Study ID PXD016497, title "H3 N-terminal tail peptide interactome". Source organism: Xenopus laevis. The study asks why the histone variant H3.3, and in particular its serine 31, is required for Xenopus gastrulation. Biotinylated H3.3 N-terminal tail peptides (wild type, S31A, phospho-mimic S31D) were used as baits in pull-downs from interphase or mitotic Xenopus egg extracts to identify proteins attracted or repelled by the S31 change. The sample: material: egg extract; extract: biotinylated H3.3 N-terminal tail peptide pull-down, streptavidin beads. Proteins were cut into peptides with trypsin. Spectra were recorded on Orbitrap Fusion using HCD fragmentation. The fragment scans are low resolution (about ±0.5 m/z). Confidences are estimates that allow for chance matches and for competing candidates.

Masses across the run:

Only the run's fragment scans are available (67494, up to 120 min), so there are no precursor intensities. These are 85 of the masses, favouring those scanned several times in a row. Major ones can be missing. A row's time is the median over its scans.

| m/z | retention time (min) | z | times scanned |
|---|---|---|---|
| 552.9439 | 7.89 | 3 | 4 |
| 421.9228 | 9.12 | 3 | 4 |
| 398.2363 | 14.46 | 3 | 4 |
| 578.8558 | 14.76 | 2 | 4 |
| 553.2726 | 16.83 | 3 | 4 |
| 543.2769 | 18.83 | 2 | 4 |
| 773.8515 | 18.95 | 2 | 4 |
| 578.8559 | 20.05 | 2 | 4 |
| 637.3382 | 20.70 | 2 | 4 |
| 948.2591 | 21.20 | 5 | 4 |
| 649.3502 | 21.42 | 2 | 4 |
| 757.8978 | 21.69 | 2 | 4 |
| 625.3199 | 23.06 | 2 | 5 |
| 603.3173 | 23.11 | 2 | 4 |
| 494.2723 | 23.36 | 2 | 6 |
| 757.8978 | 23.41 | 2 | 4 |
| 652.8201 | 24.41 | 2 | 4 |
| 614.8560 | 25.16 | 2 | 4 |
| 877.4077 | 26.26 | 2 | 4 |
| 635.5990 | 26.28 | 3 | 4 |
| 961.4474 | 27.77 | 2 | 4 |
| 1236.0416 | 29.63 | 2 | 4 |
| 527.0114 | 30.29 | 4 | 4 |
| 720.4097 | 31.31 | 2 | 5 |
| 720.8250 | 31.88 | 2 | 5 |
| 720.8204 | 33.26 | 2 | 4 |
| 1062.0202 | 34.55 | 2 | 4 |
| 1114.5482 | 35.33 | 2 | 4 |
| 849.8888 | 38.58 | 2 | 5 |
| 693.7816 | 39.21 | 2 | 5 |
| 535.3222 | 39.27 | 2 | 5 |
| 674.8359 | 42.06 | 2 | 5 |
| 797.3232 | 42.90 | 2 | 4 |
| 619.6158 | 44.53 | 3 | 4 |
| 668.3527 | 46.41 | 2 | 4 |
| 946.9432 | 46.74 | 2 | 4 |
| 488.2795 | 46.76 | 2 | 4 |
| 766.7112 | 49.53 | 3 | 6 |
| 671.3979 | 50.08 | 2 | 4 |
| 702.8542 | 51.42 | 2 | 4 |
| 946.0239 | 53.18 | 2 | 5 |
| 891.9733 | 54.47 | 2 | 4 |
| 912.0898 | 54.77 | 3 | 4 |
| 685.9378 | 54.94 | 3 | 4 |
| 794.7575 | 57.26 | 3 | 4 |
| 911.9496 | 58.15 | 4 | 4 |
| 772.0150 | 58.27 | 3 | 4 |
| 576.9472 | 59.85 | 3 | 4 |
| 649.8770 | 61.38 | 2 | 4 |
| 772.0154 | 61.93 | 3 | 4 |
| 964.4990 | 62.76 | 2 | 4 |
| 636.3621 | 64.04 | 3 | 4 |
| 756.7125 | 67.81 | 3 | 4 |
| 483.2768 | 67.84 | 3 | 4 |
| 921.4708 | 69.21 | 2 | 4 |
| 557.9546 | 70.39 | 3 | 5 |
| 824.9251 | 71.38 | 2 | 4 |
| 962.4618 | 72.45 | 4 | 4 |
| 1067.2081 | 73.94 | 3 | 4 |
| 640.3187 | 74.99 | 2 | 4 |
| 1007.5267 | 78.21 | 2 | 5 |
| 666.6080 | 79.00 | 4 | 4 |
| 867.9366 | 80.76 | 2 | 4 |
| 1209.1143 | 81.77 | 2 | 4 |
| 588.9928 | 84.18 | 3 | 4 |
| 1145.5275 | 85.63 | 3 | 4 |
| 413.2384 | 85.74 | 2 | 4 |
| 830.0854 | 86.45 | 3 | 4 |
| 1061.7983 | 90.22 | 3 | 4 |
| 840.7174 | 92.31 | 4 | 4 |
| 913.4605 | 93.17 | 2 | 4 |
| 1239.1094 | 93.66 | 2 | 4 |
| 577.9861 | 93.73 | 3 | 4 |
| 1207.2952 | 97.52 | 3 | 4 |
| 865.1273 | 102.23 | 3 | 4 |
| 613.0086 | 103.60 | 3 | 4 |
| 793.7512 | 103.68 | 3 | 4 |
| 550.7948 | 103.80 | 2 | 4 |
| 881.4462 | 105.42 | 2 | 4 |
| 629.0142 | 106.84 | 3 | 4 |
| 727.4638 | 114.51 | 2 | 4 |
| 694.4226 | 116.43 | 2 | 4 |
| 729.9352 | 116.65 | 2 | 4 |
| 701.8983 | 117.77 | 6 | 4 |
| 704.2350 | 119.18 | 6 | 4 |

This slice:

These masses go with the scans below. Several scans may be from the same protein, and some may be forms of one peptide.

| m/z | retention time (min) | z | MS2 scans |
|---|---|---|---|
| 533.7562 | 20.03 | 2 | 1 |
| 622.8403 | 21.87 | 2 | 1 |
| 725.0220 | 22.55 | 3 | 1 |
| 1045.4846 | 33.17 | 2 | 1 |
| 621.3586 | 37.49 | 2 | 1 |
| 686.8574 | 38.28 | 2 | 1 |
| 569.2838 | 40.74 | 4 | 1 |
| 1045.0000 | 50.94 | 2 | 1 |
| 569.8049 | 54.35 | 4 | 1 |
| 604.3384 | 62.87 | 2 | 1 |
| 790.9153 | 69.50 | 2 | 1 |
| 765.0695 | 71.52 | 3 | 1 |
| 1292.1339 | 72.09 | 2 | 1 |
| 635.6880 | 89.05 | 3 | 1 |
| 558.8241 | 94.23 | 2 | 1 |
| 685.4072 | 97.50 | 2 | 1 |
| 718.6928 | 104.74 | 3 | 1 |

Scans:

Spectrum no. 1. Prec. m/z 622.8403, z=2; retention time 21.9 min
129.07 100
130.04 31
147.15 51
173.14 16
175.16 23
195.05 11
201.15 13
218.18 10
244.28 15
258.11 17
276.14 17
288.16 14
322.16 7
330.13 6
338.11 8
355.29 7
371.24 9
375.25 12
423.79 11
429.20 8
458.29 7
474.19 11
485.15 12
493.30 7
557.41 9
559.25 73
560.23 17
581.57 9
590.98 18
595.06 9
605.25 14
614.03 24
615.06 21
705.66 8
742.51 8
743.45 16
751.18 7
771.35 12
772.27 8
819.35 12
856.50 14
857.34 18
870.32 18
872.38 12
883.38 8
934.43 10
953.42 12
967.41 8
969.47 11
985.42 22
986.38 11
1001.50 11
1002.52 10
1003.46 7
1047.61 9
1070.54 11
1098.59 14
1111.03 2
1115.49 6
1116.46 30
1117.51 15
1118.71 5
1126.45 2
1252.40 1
Explained peaks: y1-H2O at 129.07 | y1 at 147.15 | b2 at 244.28 | y2-H2O at 258.11 | y2 at 276.14 | b3-H2O at 355.29 | y3 at 375.25 | y4 or a4 at 474.19 | b4-NH3 at 485.15 | y10++ at 559.25 | prec-H2O++ at 614.03 | y7 at 743.45 | b7 at 771.35 | b8 at 870.32 | y8 at 872.38 | b9 at 969.47 | y9 at 1001.50 | b10 at 1098.59 | y10 at 1116.46 | y10 isotope at 1117.51
Suggested sequence: KDEELGVVVEK 99%

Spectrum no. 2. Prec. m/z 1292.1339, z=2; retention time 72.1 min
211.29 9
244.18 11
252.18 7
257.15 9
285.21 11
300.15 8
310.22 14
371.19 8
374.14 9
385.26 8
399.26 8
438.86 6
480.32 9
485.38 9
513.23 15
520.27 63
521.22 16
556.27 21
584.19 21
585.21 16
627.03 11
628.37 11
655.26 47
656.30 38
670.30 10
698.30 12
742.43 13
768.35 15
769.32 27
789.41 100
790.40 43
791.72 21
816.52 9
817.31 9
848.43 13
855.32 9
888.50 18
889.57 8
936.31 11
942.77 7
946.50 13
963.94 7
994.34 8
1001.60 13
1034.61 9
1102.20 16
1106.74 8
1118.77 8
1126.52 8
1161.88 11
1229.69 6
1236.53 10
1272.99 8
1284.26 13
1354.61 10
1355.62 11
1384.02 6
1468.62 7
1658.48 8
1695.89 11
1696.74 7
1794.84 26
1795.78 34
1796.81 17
Explained peaks: y2 at 310.22 | y4 at 520.27 | y4 isotope at 521.22 | b12++ at 742.43 | y7 at 789.41 | y7 isotope at 790.40 | b14++ at 848.43 | b7 at 855.32 | y8 at 888.50 | y8 isotope at 889.57 | y16++ or b16++ at 946.50 | b8-NH3 at 994.34 | y9 at 1001.60 | y19++ at 1118.77 | b9 at 1126.52 | y11 at 1229.69 | b11 at 1354.61 | b14 at 1695.89 | b14 isotope at 1696.74 | b15 at 1794.84 | b15 isotope at 1795.78
Suggested sequence: MESQSEYRDIDEVIVPTAPLYK 99%

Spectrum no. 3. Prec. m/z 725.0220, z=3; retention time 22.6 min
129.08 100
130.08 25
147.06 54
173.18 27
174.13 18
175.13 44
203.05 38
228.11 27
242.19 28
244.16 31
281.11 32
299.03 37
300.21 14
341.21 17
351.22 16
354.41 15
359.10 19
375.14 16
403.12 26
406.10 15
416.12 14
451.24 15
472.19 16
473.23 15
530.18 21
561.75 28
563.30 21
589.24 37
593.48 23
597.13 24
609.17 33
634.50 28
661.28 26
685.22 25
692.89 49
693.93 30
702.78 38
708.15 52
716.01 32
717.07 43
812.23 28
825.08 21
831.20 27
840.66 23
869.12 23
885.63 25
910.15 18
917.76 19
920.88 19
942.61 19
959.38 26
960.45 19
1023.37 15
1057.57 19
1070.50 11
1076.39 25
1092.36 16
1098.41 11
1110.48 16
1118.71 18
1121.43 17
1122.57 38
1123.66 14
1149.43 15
Explained peaks: y1-H2O at 129.08 | y1 at 147.06 | a2 at 175.13 | b2 at 203.05 | y2 at 244.16 | a4 at 375.14 | b4 at 403.12 | y7++ at 416.12 | y4 at 473.23 | y8 at 960.45 | y9 at 1057.57
Suggested sequence: SDEAEIKLETPEDQDTKPK 95%

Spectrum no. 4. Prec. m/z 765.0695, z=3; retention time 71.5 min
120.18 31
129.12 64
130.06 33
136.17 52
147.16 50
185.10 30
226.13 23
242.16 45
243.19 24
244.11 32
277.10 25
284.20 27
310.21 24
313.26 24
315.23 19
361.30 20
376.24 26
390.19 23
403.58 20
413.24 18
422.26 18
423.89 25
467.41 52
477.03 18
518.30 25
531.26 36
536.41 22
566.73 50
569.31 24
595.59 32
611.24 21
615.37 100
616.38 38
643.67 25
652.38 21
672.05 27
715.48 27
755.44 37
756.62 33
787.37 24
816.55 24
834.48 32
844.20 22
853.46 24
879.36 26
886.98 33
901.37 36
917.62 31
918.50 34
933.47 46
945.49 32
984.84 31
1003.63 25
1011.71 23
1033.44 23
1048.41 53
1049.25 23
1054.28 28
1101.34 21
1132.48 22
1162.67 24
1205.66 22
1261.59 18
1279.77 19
Explained peaks: imm(F) at 120.18 | a2 at 242.16 | b6++ at 361.30 | b8++ at 467.41 | y4 at 518.30 | b9++ at 531.26 | b10++ at 566.73 | y5 at 615.37 | y5 isotope at 616.38 | y7 at 787.37 | b7 at 834.48 | y8 at 901.37 | b8 at 933.47 | y18-H2O++ at 1003.63 | y9 at 1048.41 | y9 isotope at 1049.25 | b10 at 1132.48
Suggested sequence: LREQPPLVQAIFNGDPDEVR 99%

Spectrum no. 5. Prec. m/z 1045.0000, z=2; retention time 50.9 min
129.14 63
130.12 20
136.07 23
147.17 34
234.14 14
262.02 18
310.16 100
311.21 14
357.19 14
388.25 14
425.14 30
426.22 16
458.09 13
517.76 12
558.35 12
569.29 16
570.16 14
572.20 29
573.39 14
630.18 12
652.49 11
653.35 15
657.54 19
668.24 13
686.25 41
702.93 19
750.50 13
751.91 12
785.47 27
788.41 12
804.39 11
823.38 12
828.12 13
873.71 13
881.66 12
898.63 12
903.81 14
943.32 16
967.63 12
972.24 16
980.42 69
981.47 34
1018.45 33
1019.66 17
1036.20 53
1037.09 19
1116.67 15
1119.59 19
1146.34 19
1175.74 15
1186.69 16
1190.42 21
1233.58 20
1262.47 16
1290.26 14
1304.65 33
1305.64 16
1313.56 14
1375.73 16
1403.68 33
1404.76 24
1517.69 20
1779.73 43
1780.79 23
Explained peaks: y1-H2O at 129.14 | imm(Y) at 136.07 | y1 at 147.17 | y2 at 310.16 | y3 at 425.14 | y4 at 572.20 | y4 isotope at 573.39 | b6-H2O at 630.18 | y5-H2O at 668.24 | y5 at 686.25 | y6 at 785.47 | b7 at 804.39 | y8 at 943.32 | b9 at 1018.45 | prec-H2O++ at 1036.20 | b11 at 1233.58 | b12 at 1304.65 | b12 isotope at 1305.64 | b13 at 1403.68 | b13 isotope at 1404.76 | b14 at 1517.69 | b16 at 1779.73 | b16 isotope at 1780.79
Suggested sequence: FGVQTDRVDQSAVNFDYK 99%

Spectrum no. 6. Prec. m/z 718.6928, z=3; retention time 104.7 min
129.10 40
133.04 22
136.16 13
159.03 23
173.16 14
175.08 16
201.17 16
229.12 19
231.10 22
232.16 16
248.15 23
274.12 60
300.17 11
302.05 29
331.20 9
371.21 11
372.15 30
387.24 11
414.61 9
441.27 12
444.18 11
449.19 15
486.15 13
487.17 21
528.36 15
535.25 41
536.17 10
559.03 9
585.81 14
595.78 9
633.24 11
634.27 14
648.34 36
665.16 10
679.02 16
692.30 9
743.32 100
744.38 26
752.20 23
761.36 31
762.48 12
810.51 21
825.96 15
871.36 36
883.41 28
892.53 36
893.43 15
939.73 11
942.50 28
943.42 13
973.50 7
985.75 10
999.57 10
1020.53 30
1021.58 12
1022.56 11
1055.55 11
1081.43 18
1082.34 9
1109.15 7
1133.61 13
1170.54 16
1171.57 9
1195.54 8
Explained peaks: imm(W) at 159.03 | y1 at 175.08 | a2 at 248.15 | y2 at 274.12 | b3-H2O or y3-H2O at 371.21 | b4-H2O at 486.15 | b4-NH3 at 487.17 | y9++ at 528.36 | y10++ at 585.81 | b5-H2O or b10-H2O++ at 633.24 | b5-NH3 at 634.27 | y11++ at 679.02 | y6 at 743.32 | y6 isotope at 744.38 | y12++ at 752.20 | b13-H2O++ at 810.51 | y13++ at 825.96 | y7 at 871.36 | y14++ or b14++ at 883.41 | y8 at 942.50 | y8 isotope at 943.42 | y9 at 1055.55 | b8-H2O at 1081.43 | b8-H2O isotope at 1082.34 | y10 at 1170.54 | y10 isotope at 1171.57 | b9-NH3 at 1195.54
Suggested sequence: QFLDFFWDIAKPEQDVR 99%

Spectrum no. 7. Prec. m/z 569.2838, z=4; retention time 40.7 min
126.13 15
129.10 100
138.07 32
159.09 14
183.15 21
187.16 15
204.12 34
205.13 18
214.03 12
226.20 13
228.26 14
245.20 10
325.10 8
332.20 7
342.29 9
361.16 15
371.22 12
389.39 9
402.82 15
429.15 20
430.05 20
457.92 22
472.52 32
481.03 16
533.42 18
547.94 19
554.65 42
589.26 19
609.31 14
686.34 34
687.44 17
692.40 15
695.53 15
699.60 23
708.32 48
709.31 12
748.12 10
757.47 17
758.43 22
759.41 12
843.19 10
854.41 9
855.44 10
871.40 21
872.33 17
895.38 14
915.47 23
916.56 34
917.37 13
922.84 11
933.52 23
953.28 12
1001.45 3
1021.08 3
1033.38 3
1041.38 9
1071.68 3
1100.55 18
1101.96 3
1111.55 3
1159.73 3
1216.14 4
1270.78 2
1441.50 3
Relative to scan 5, this peptide measures about 185.12 Da heavier. Shifted by that mass: scan 5's y1 to 332.20 (y3 here), y4 to 757.47 (y6 here), y5 to 871.40 (y7 here).
Explained peaks: y1-H2O at 129.10 | y2-NH3 or b2-H2O at 187.16 | y2 at 204.12 | y3 at 332.20 | b7++ at 402.82 | y12+++ at 457.92 | b5 at 533.42 | y12++ at 686.34 | y6 at 757.47 | y7-NH3 at 854.41 | y7 at 871.40 | b9-NH3 at 1001.45 | y9 at 1041.38 | y10-NH3 at 1111.55
Suggested sequence: FGVQTDRVDQSAVNFDYKGK 99%

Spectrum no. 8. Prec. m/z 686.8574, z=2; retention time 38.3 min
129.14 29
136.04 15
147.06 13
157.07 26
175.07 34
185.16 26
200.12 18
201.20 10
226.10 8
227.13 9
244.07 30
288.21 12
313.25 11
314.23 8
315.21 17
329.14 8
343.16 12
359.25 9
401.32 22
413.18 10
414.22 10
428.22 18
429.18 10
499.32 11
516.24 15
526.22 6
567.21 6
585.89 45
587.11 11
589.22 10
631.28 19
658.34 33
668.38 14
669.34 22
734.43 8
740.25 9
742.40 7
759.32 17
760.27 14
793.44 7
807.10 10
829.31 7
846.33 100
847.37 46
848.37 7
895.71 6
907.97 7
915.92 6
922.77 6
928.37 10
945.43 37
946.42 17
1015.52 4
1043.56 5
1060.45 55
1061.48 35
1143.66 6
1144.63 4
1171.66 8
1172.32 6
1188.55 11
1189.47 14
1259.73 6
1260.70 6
Explained peaks: a2 or y1-H2O at 157.07 | y1 at 175.07 | b2 at 185.16 | y2 at 288.21 | b3 at 313.25 | y3 at 401.32 | b4 at 428.22 | a5 or y4-NH3 at 499.32 | y4 at 516.24 | y10-H2O++ at 585.89 | y5 at 631.28 | y6 at 759.32 | y7 at 846.33 | y7 isotope at 847.37 | y8-NH3 at 928.37 | y8 at 945.43 | y8 isotope at 946.42 | y9-NH3 at 1043.56 | y9 at 1060.45 | y9 isotope at 1061.48 | y10 at 1188.55 | y11 at 1259.73 | y11 isotope at 1260.70
Suggested sequence: LAQDVSQDDIIR 99%

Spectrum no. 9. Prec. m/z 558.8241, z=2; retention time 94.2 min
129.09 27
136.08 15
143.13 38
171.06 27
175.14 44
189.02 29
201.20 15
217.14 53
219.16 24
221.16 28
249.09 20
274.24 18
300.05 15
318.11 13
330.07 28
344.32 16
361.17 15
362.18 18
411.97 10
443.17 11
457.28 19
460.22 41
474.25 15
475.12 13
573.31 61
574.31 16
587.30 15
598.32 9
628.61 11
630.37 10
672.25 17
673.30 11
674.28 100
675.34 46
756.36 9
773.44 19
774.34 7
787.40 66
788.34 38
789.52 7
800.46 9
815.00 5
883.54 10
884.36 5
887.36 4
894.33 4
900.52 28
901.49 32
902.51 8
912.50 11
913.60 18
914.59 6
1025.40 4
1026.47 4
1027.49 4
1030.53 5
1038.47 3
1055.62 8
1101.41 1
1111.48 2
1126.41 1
Explained peaks: y1 at 175.14 | a2 at 189.02 | b2 at 217.14 | b3 at 330.07 | y2 at 361.17 | b4 at 443.17 | y3-NH3 at 457.28 | y3 at 474.25 | y4 at 587.30 | y5 at 674.28 | y5 isotope at 675.34 | b7 at 756.36 | y6 at 787.40 | y6 isotope at 788.34 | y7-NH3 at 883.54 | y7-NH3 isotope at 884.36 | y7 at 900.52
Suggested sequence: TDIISILWR 99%

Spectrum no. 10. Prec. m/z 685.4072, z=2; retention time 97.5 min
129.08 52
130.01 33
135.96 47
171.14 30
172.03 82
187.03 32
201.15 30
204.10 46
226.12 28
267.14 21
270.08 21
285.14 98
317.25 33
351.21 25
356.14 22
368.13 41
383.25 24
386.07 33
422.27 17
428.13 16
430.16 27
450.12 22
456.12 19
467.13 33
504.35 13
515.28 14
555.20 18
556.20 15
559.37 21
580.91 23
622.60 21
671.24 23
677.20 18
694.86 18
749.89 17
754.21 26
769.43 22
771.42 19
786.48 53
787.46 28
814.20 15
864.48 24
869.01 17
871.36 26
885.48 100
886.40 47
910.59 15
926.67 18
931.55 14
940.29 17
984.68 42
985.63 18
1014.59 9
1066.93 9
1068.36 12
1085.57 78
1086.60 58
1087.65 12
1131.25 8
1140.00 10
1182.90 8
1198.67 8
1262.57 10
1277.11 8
Explained peaks: y1-H2O at 129.08 | b2 at 172.03 | y2-NH3 at 187.03 | y2 at 204.10 | b3-H2O at 267.14 | b3 at 285.14 | y3 at 317.25 | b4-H2O at 368.13 | b4 at 386.07 | y4 at 430.16 | y5 at 559.37 | y7-NH3 at 769.43 | y7 at 786.48 | y7 isotope at 787.46 | y8 at 885.48 | y8 isotope at 886.40 | y9 at 984.68 | y9 isotope at 985.63 | y10 at 1085.57 | y10 isotope at 1086.60 | y11 at 1198.67
Suggested sequence: NGLTVVVQELLGK 99%

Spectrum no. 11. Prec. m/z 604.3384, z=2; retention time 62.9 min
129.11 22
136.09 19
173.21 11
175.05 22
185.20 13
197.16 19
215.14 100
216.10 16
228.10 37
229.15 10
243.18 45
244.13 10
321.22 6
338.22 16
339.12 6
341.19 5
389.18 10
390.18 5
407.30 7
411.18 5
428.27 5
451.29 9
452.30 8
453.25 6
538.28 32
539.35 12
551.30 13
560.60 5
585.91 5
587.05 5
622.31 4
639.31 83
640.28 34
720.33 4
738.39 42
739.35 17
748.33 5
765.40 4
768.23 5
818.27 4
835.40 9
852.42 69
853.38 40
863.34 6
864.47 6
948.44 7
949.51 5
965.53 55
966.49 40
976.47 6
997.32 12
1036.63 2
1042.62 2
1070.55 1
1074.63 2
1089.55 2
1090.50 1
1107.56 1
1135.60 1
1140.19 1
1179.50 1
Explained peaks: imm(Y) at 136.09 | y1 at 175.05 | a2 at 215.14 | b2 at 243.18 | y2-NH3 at 321.22 | b3-H2O or y2 at 338.22 | y3 at 451.29 | y4 at 538.28 | y4 isotope at 539.35 | b5-H2O at 551.30 | y5-NH3 at 622.31 | y5 at 639.31 | y5 isotope at 640.28 | y6-H2O at 720.33 | y6 at 738.39 | y7-NH3 at 835.40 | y7 at 852.42 | y7 isotope at 853.38 | y8-NH3 at 948.44 | y8-NH3 isotope at 949.51 | y8 at 965.53 | y8 isotope at 966.49
Suggested sequence: EILNVTSLYR 99%

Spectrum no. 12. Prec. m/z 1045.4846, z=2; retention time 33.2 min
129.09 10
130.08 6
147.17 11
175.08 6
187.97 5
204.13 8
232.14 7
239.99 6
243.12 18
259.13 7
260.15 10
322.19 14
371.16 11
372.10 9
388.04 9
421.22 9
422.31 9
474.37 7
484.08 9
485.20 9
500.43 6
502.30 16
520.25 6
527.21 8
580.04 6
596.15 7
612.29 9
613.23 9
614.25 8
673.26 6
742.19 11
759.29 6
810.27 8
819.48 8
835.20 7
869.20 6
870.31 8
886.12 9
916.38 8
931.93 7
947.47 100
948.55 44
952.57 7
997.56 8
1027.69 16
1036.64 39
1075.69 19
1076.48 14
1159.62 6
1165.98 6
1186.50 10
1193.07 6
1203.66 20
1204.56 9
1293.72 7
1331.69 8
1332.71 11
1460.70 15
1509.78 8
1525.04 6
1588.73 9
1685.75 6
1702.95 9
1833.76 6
Explained peaks: y1 at 175.08 | a2 at 232.14 | b2-NH3 at 243.12 | b2 at 260.15 | y2 at 322.19 | b3-NH3 at 371.16 | b3 at 388.04 | y3 at 421.22 | b4-H2O at 484.08 | b4-NH3 at 485.20 | b4 or y4-H2O at 502.30 | y4 at 520.25 | b5-H2O at 612.29 | b6-NH3 at 742.19 | b6 at 759.29 | b7-NH3 at 870.31 | y8 at 947.47 | y8 isotope at 948.55 | prec-H2O++ at 1036.64 | y9 at 1075.69 | y10-NH3 at 1186.50 | y10 at 1203.66 | y10 isotope at 1204.56 | y11 at 1331.69 | y12 at 1460.70 | y13 at 1588.73 | y14-NH3 at 1685.75 | y14 at 1702.95
Suggested sequence: QMQNQEQQQPSENVVFR 90%

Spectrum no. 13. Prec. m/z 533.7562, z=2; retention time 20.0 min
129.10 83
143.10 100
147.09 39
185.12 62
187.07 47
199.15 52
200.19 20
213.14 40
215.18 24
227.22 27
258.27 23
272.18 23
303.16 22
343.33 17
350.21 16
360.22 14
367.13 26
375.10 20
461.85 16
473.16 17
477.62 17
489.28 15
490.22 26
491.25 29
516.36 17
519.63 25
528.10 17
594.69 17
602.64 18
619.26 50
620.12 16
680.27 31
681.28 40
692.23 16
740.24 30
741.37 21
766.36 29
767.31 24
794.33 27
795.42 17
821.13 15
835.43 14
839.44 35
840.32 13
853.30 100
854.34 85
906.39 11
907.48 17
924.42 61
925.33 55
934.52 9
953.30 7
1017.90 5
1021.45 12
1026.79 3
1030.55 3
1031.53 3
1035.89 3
Explained peaks: y1-H2O at 129.10 | b2 at 143.10 | y1 at 147.09 | y3 at 375.10 | y4-NH3 at 473.16 | y4 at 490.22 | y5 at 619.26 | y5 isotope at 620.12 | b7 at 692.23 | y6 at 766.36 | y7 at 853.30 | y8-H2O at 906.39 | y8 at 924.42
Suggested sequence: AAASFEDVEK 99%

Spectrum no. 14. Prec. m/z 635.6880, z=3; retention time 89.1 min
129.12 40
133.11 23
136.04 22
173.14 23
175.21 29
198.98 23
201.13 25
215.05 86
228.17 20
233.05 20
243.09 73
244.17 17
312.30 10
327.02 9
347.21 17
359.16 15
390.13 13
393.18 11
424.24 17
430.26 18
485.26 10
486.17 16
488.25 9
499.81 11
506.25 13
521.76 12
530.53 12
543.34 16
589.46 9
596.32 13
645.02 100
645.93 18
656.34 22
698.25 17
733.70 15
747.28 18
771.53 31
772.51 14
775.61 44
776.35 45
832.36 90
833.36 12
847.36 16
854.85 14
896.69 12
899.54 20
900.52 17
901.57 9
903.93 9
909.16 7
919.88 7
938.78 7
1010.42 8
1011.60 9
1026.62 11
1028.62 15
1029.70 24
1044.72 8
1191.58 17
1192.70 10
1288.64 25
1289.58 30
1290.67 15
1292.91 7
Explained peaks: imm(Y) at 136.04 | y1 at 175.21 | a2 at 215.05 | b2 at 243.09 | y3 at 359.16 | y4 at 430.26 | y5 at 543.34 | y10++ at 596.32 | y11++ at 645.02 | y6 at 656.34 | y13++ at 747.28 | y7 at 771.53 | y7 isotope at 772.51 | y14++ at 775.61 | y15++ at 832.36 | y16++ at 896.69 | y8 at 899.54 | y9-H2O at 1010.42 | y9 at 1028.62 | y10 at 1191.58 | y10 isotope at 1192.70 | y11 at 1288.64
Suggested sequence: LELGGFPYEKDLIAAIR 99%

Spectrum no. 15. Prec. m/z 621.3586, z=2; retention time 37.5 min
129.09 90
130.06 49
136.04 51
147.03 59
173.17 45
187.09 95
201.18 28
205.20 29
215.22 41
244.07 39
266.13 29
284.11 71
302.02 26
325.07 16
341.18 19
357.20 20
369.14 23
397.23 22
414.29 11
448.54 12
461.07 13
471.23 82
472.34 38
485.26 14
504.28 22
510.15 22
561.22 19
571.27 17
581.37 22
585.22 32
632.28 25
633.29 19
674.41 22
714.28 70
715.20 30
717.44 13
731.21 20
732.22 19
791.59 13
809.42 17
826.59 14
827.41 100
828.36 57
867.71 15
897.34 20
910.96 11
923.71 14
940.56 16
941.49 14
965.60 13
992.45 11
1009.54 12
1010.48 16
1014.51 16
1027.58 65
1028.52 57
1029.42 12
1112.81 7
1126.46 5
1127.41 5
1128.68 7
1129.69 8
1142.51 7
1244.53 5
Explained peaks: y1-H2O at 129.09 | y1 at 147.03 | a2 at 187.09 | b2 at 215.22 | b3-H2O at 284.11 | b3 at 302.02 | y3-NH3 at 357.20 | b4-H2O at 397.23 | y7++ at 414.29 | y4 at 471.23 | y5 at 585.22 | y6 at 714.28 | y6 isotope at 715.20 | y7-H2O at 809.42 | y7 at 827.41 | y7 isotope at 828.36 | y8 at 940.56 | y9-H2O at 1009.54 | y9-NH3 at 1010.48 | y9 at 1027.58 | y10 at 1128.68
Suggested sequence: LTSIIENPQVK 99%

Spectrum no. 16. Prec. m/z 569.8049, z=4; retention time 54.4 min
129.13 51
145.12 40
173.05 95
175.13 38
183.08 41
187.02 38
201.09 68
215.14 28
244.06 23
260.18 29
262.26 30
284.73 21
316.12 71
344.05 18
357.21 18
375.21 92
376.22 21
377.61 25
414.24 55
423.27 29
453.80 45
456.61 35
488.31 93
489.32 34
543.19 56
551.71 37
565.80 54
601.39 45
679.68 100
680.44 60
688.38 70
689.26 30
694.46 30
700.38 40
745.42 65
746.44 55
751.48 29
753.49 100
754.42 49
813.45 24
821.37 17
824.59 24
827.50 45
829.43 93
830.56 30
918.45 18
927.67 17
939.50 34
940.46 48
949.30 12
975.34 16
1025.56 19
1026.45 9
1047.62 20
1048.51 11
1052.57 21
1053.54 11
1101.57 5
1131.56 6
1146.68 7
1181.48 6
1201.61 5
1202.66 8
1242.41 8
Explained peaks: a2 at 145.12 | b2 at 173.05 | y1 at 175.13 | y2-H2O at 244.06 | y2 at 262.26 | b6++ at 316.12 | y3-H2O at 357.21 | y3 at 375.21 | y3 isotope at 376.22 | b11+++ at 377.61 | b4 at 423.27 | b13+++ at 453.80 | y4 at 488.31 | y4 isotope at 489.32 | b11++ at 565.80 | y5 at 601.39 | b13++ at 679.68 | y6 at 688.38 | y6 isotope at 689.26 | b14++ at 745.42 | a8 at 821.37 | y8 or b9-H2O at 918.45 | y17++ at 927.67 | y9 at 1047.62 | y9 isotope at 1048.51 | y19++ at 1052.57 | y10 at 1146.68 | a12 at 1201.61
Suggested sequence: TALHHAAFSGHVEMVSLLLSR 99%

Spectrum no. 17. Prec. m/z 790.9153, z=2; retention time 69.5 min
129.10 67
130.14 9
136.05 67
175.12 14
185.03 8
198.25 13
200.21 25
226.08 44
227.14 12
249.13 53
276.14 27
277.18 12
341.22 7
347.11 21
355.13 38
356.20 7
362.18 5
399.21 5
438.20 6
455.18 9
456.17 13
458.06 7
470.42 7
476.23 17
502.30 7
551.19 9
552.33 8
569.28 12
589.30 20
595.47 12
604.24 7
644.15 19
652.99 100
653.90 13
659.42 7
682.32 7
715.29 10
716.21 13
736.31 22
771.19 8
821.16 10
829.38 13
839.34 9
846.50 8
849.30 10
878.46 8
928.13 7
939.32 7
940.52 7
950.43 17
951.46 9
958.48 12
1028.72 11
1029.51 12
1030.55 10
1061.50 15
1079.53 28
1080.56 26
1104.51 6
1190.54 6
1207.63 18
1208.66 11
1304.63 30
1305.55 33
Explained peaks: imm(Y) at 136.05 | a2 at 249.13 | y2 at 276.14 | y3 at 347.11 | y4-H2O at 458.06 | y4 at 476.23 | b4 at 502.30 | y5 at 589.30 | y10-H2O++ at 595.47 | y10++ at 604.24 | y11++ at 652.99 | b6-NH3 at 715.29 | y6 at 736.31 | y7 at 849.30 | y8 at 950.43 | y8 isotope at 951.46 | y9-H2O at 1061.50 | y9 at 1079.53 | y10-NH3 at 1190.54 | y10 at 1207.63 | y10 isotope at 1208.66 | y11 at 1304.63 | b11 at 1305.55
Suggested sequence: LYPQETLFLEAKE 99%

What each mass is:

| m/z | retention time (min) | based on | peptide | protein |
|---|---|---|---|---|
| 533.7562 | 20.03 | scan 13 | AAASFEDVEK | cttn.S |
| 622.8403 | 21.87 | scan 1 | KDEELGVVVEK | MGC81040 protein (Q6NUD5) |
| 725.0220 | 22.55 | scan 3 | SDEAEIKLETPEDQDTKPK | mybbp1a.L |
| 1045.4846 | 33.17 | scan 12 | QMQNQEQQQPSENVVFR | mybbp1a.L |
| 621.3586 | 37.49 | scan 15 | LTSIIENPQVK | mybbp1a.L |
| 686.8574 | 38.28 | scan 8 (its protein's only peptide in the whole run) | LAQDVSQDDIIR | snf8.S (rests on one peptide) |
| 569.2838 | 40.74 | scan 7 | FGVQTDRVDQSAVNFDYKGK | cttn.S |
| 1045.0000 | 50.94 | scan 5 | FGVQTDRVDQSAVNFDYK | cttn.S |
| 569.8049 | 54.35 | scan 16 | TALHHAAFSGHVEMVSLLLSR | Serine/threonine-protein phosphatase 6 regulatory ankyrin repeat subunit A (A0A974HDP5) |
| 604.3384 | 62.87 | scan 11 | EILNVTSLYR | MGC81040 protein (Q6NUD5) |
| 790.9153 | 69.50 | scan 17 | LYPQETLFLEAKE | faf1.S |
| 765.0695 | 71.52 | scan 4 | LREQPPLVQAIFNGDPDEVR | Serine/threonine-protein phosphatase 6 regulatory ankyrin repeat subunit A (A0A974HDP5) |
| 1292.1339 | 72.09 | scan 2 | MESQSEYRDIDEVIVPTAPLYK | MGC81040 protein (Q6NUD5) |
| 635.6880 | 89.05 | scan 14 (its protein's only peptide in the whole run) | LELGGFPYEKDLIAAIR | mien1.S (rests on one peptide) |
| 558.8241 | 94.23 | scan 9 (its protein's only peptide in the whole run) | TDIISILWR | focad.L (rests on one peptide) |
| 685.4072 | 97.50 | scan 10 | NGLTVVVQELLGK | Serine/threonine-protein phosphatase 6 regulatory ankyrin repeat subunit A (A0A974HDP5) |
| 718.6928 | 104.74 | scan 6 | QFLDFFWDIAKPEQDVR | mybbp1a.L |

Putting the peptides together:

- Scans 1, 2 and 11: 3 peptides of MGC81040 protein (MGC81040, Q6NUD5). These scans cover residues 24-33 and 298-330 of its 394 residues.
- Scans 3, 6, 12 and 15: 4 peptides of Myb-binding protein 1A-like protein (mybbp1a.L, A0A1L8HGB4). These scans cover residues 39-55, 439-455, 464-474 and 1211-1229 of its 1290 residues.
- Scans 4, 10 and 16: 3 peptides of Serine/threonine-protein phosphatase 6 regulatory ankyrin repeat subunit A (XELAEV_18033098mg, A0A974HDP5). These scans cover residues 6-25, 142-162 and 936-948 of its 1053 residues.
- Scans 5, 7 and 13: 3 peptides of Cortactin S homeolog (cttn.S, B7ZQN6). These scans cover residues 123-142 and 318-327 of its 530 residues.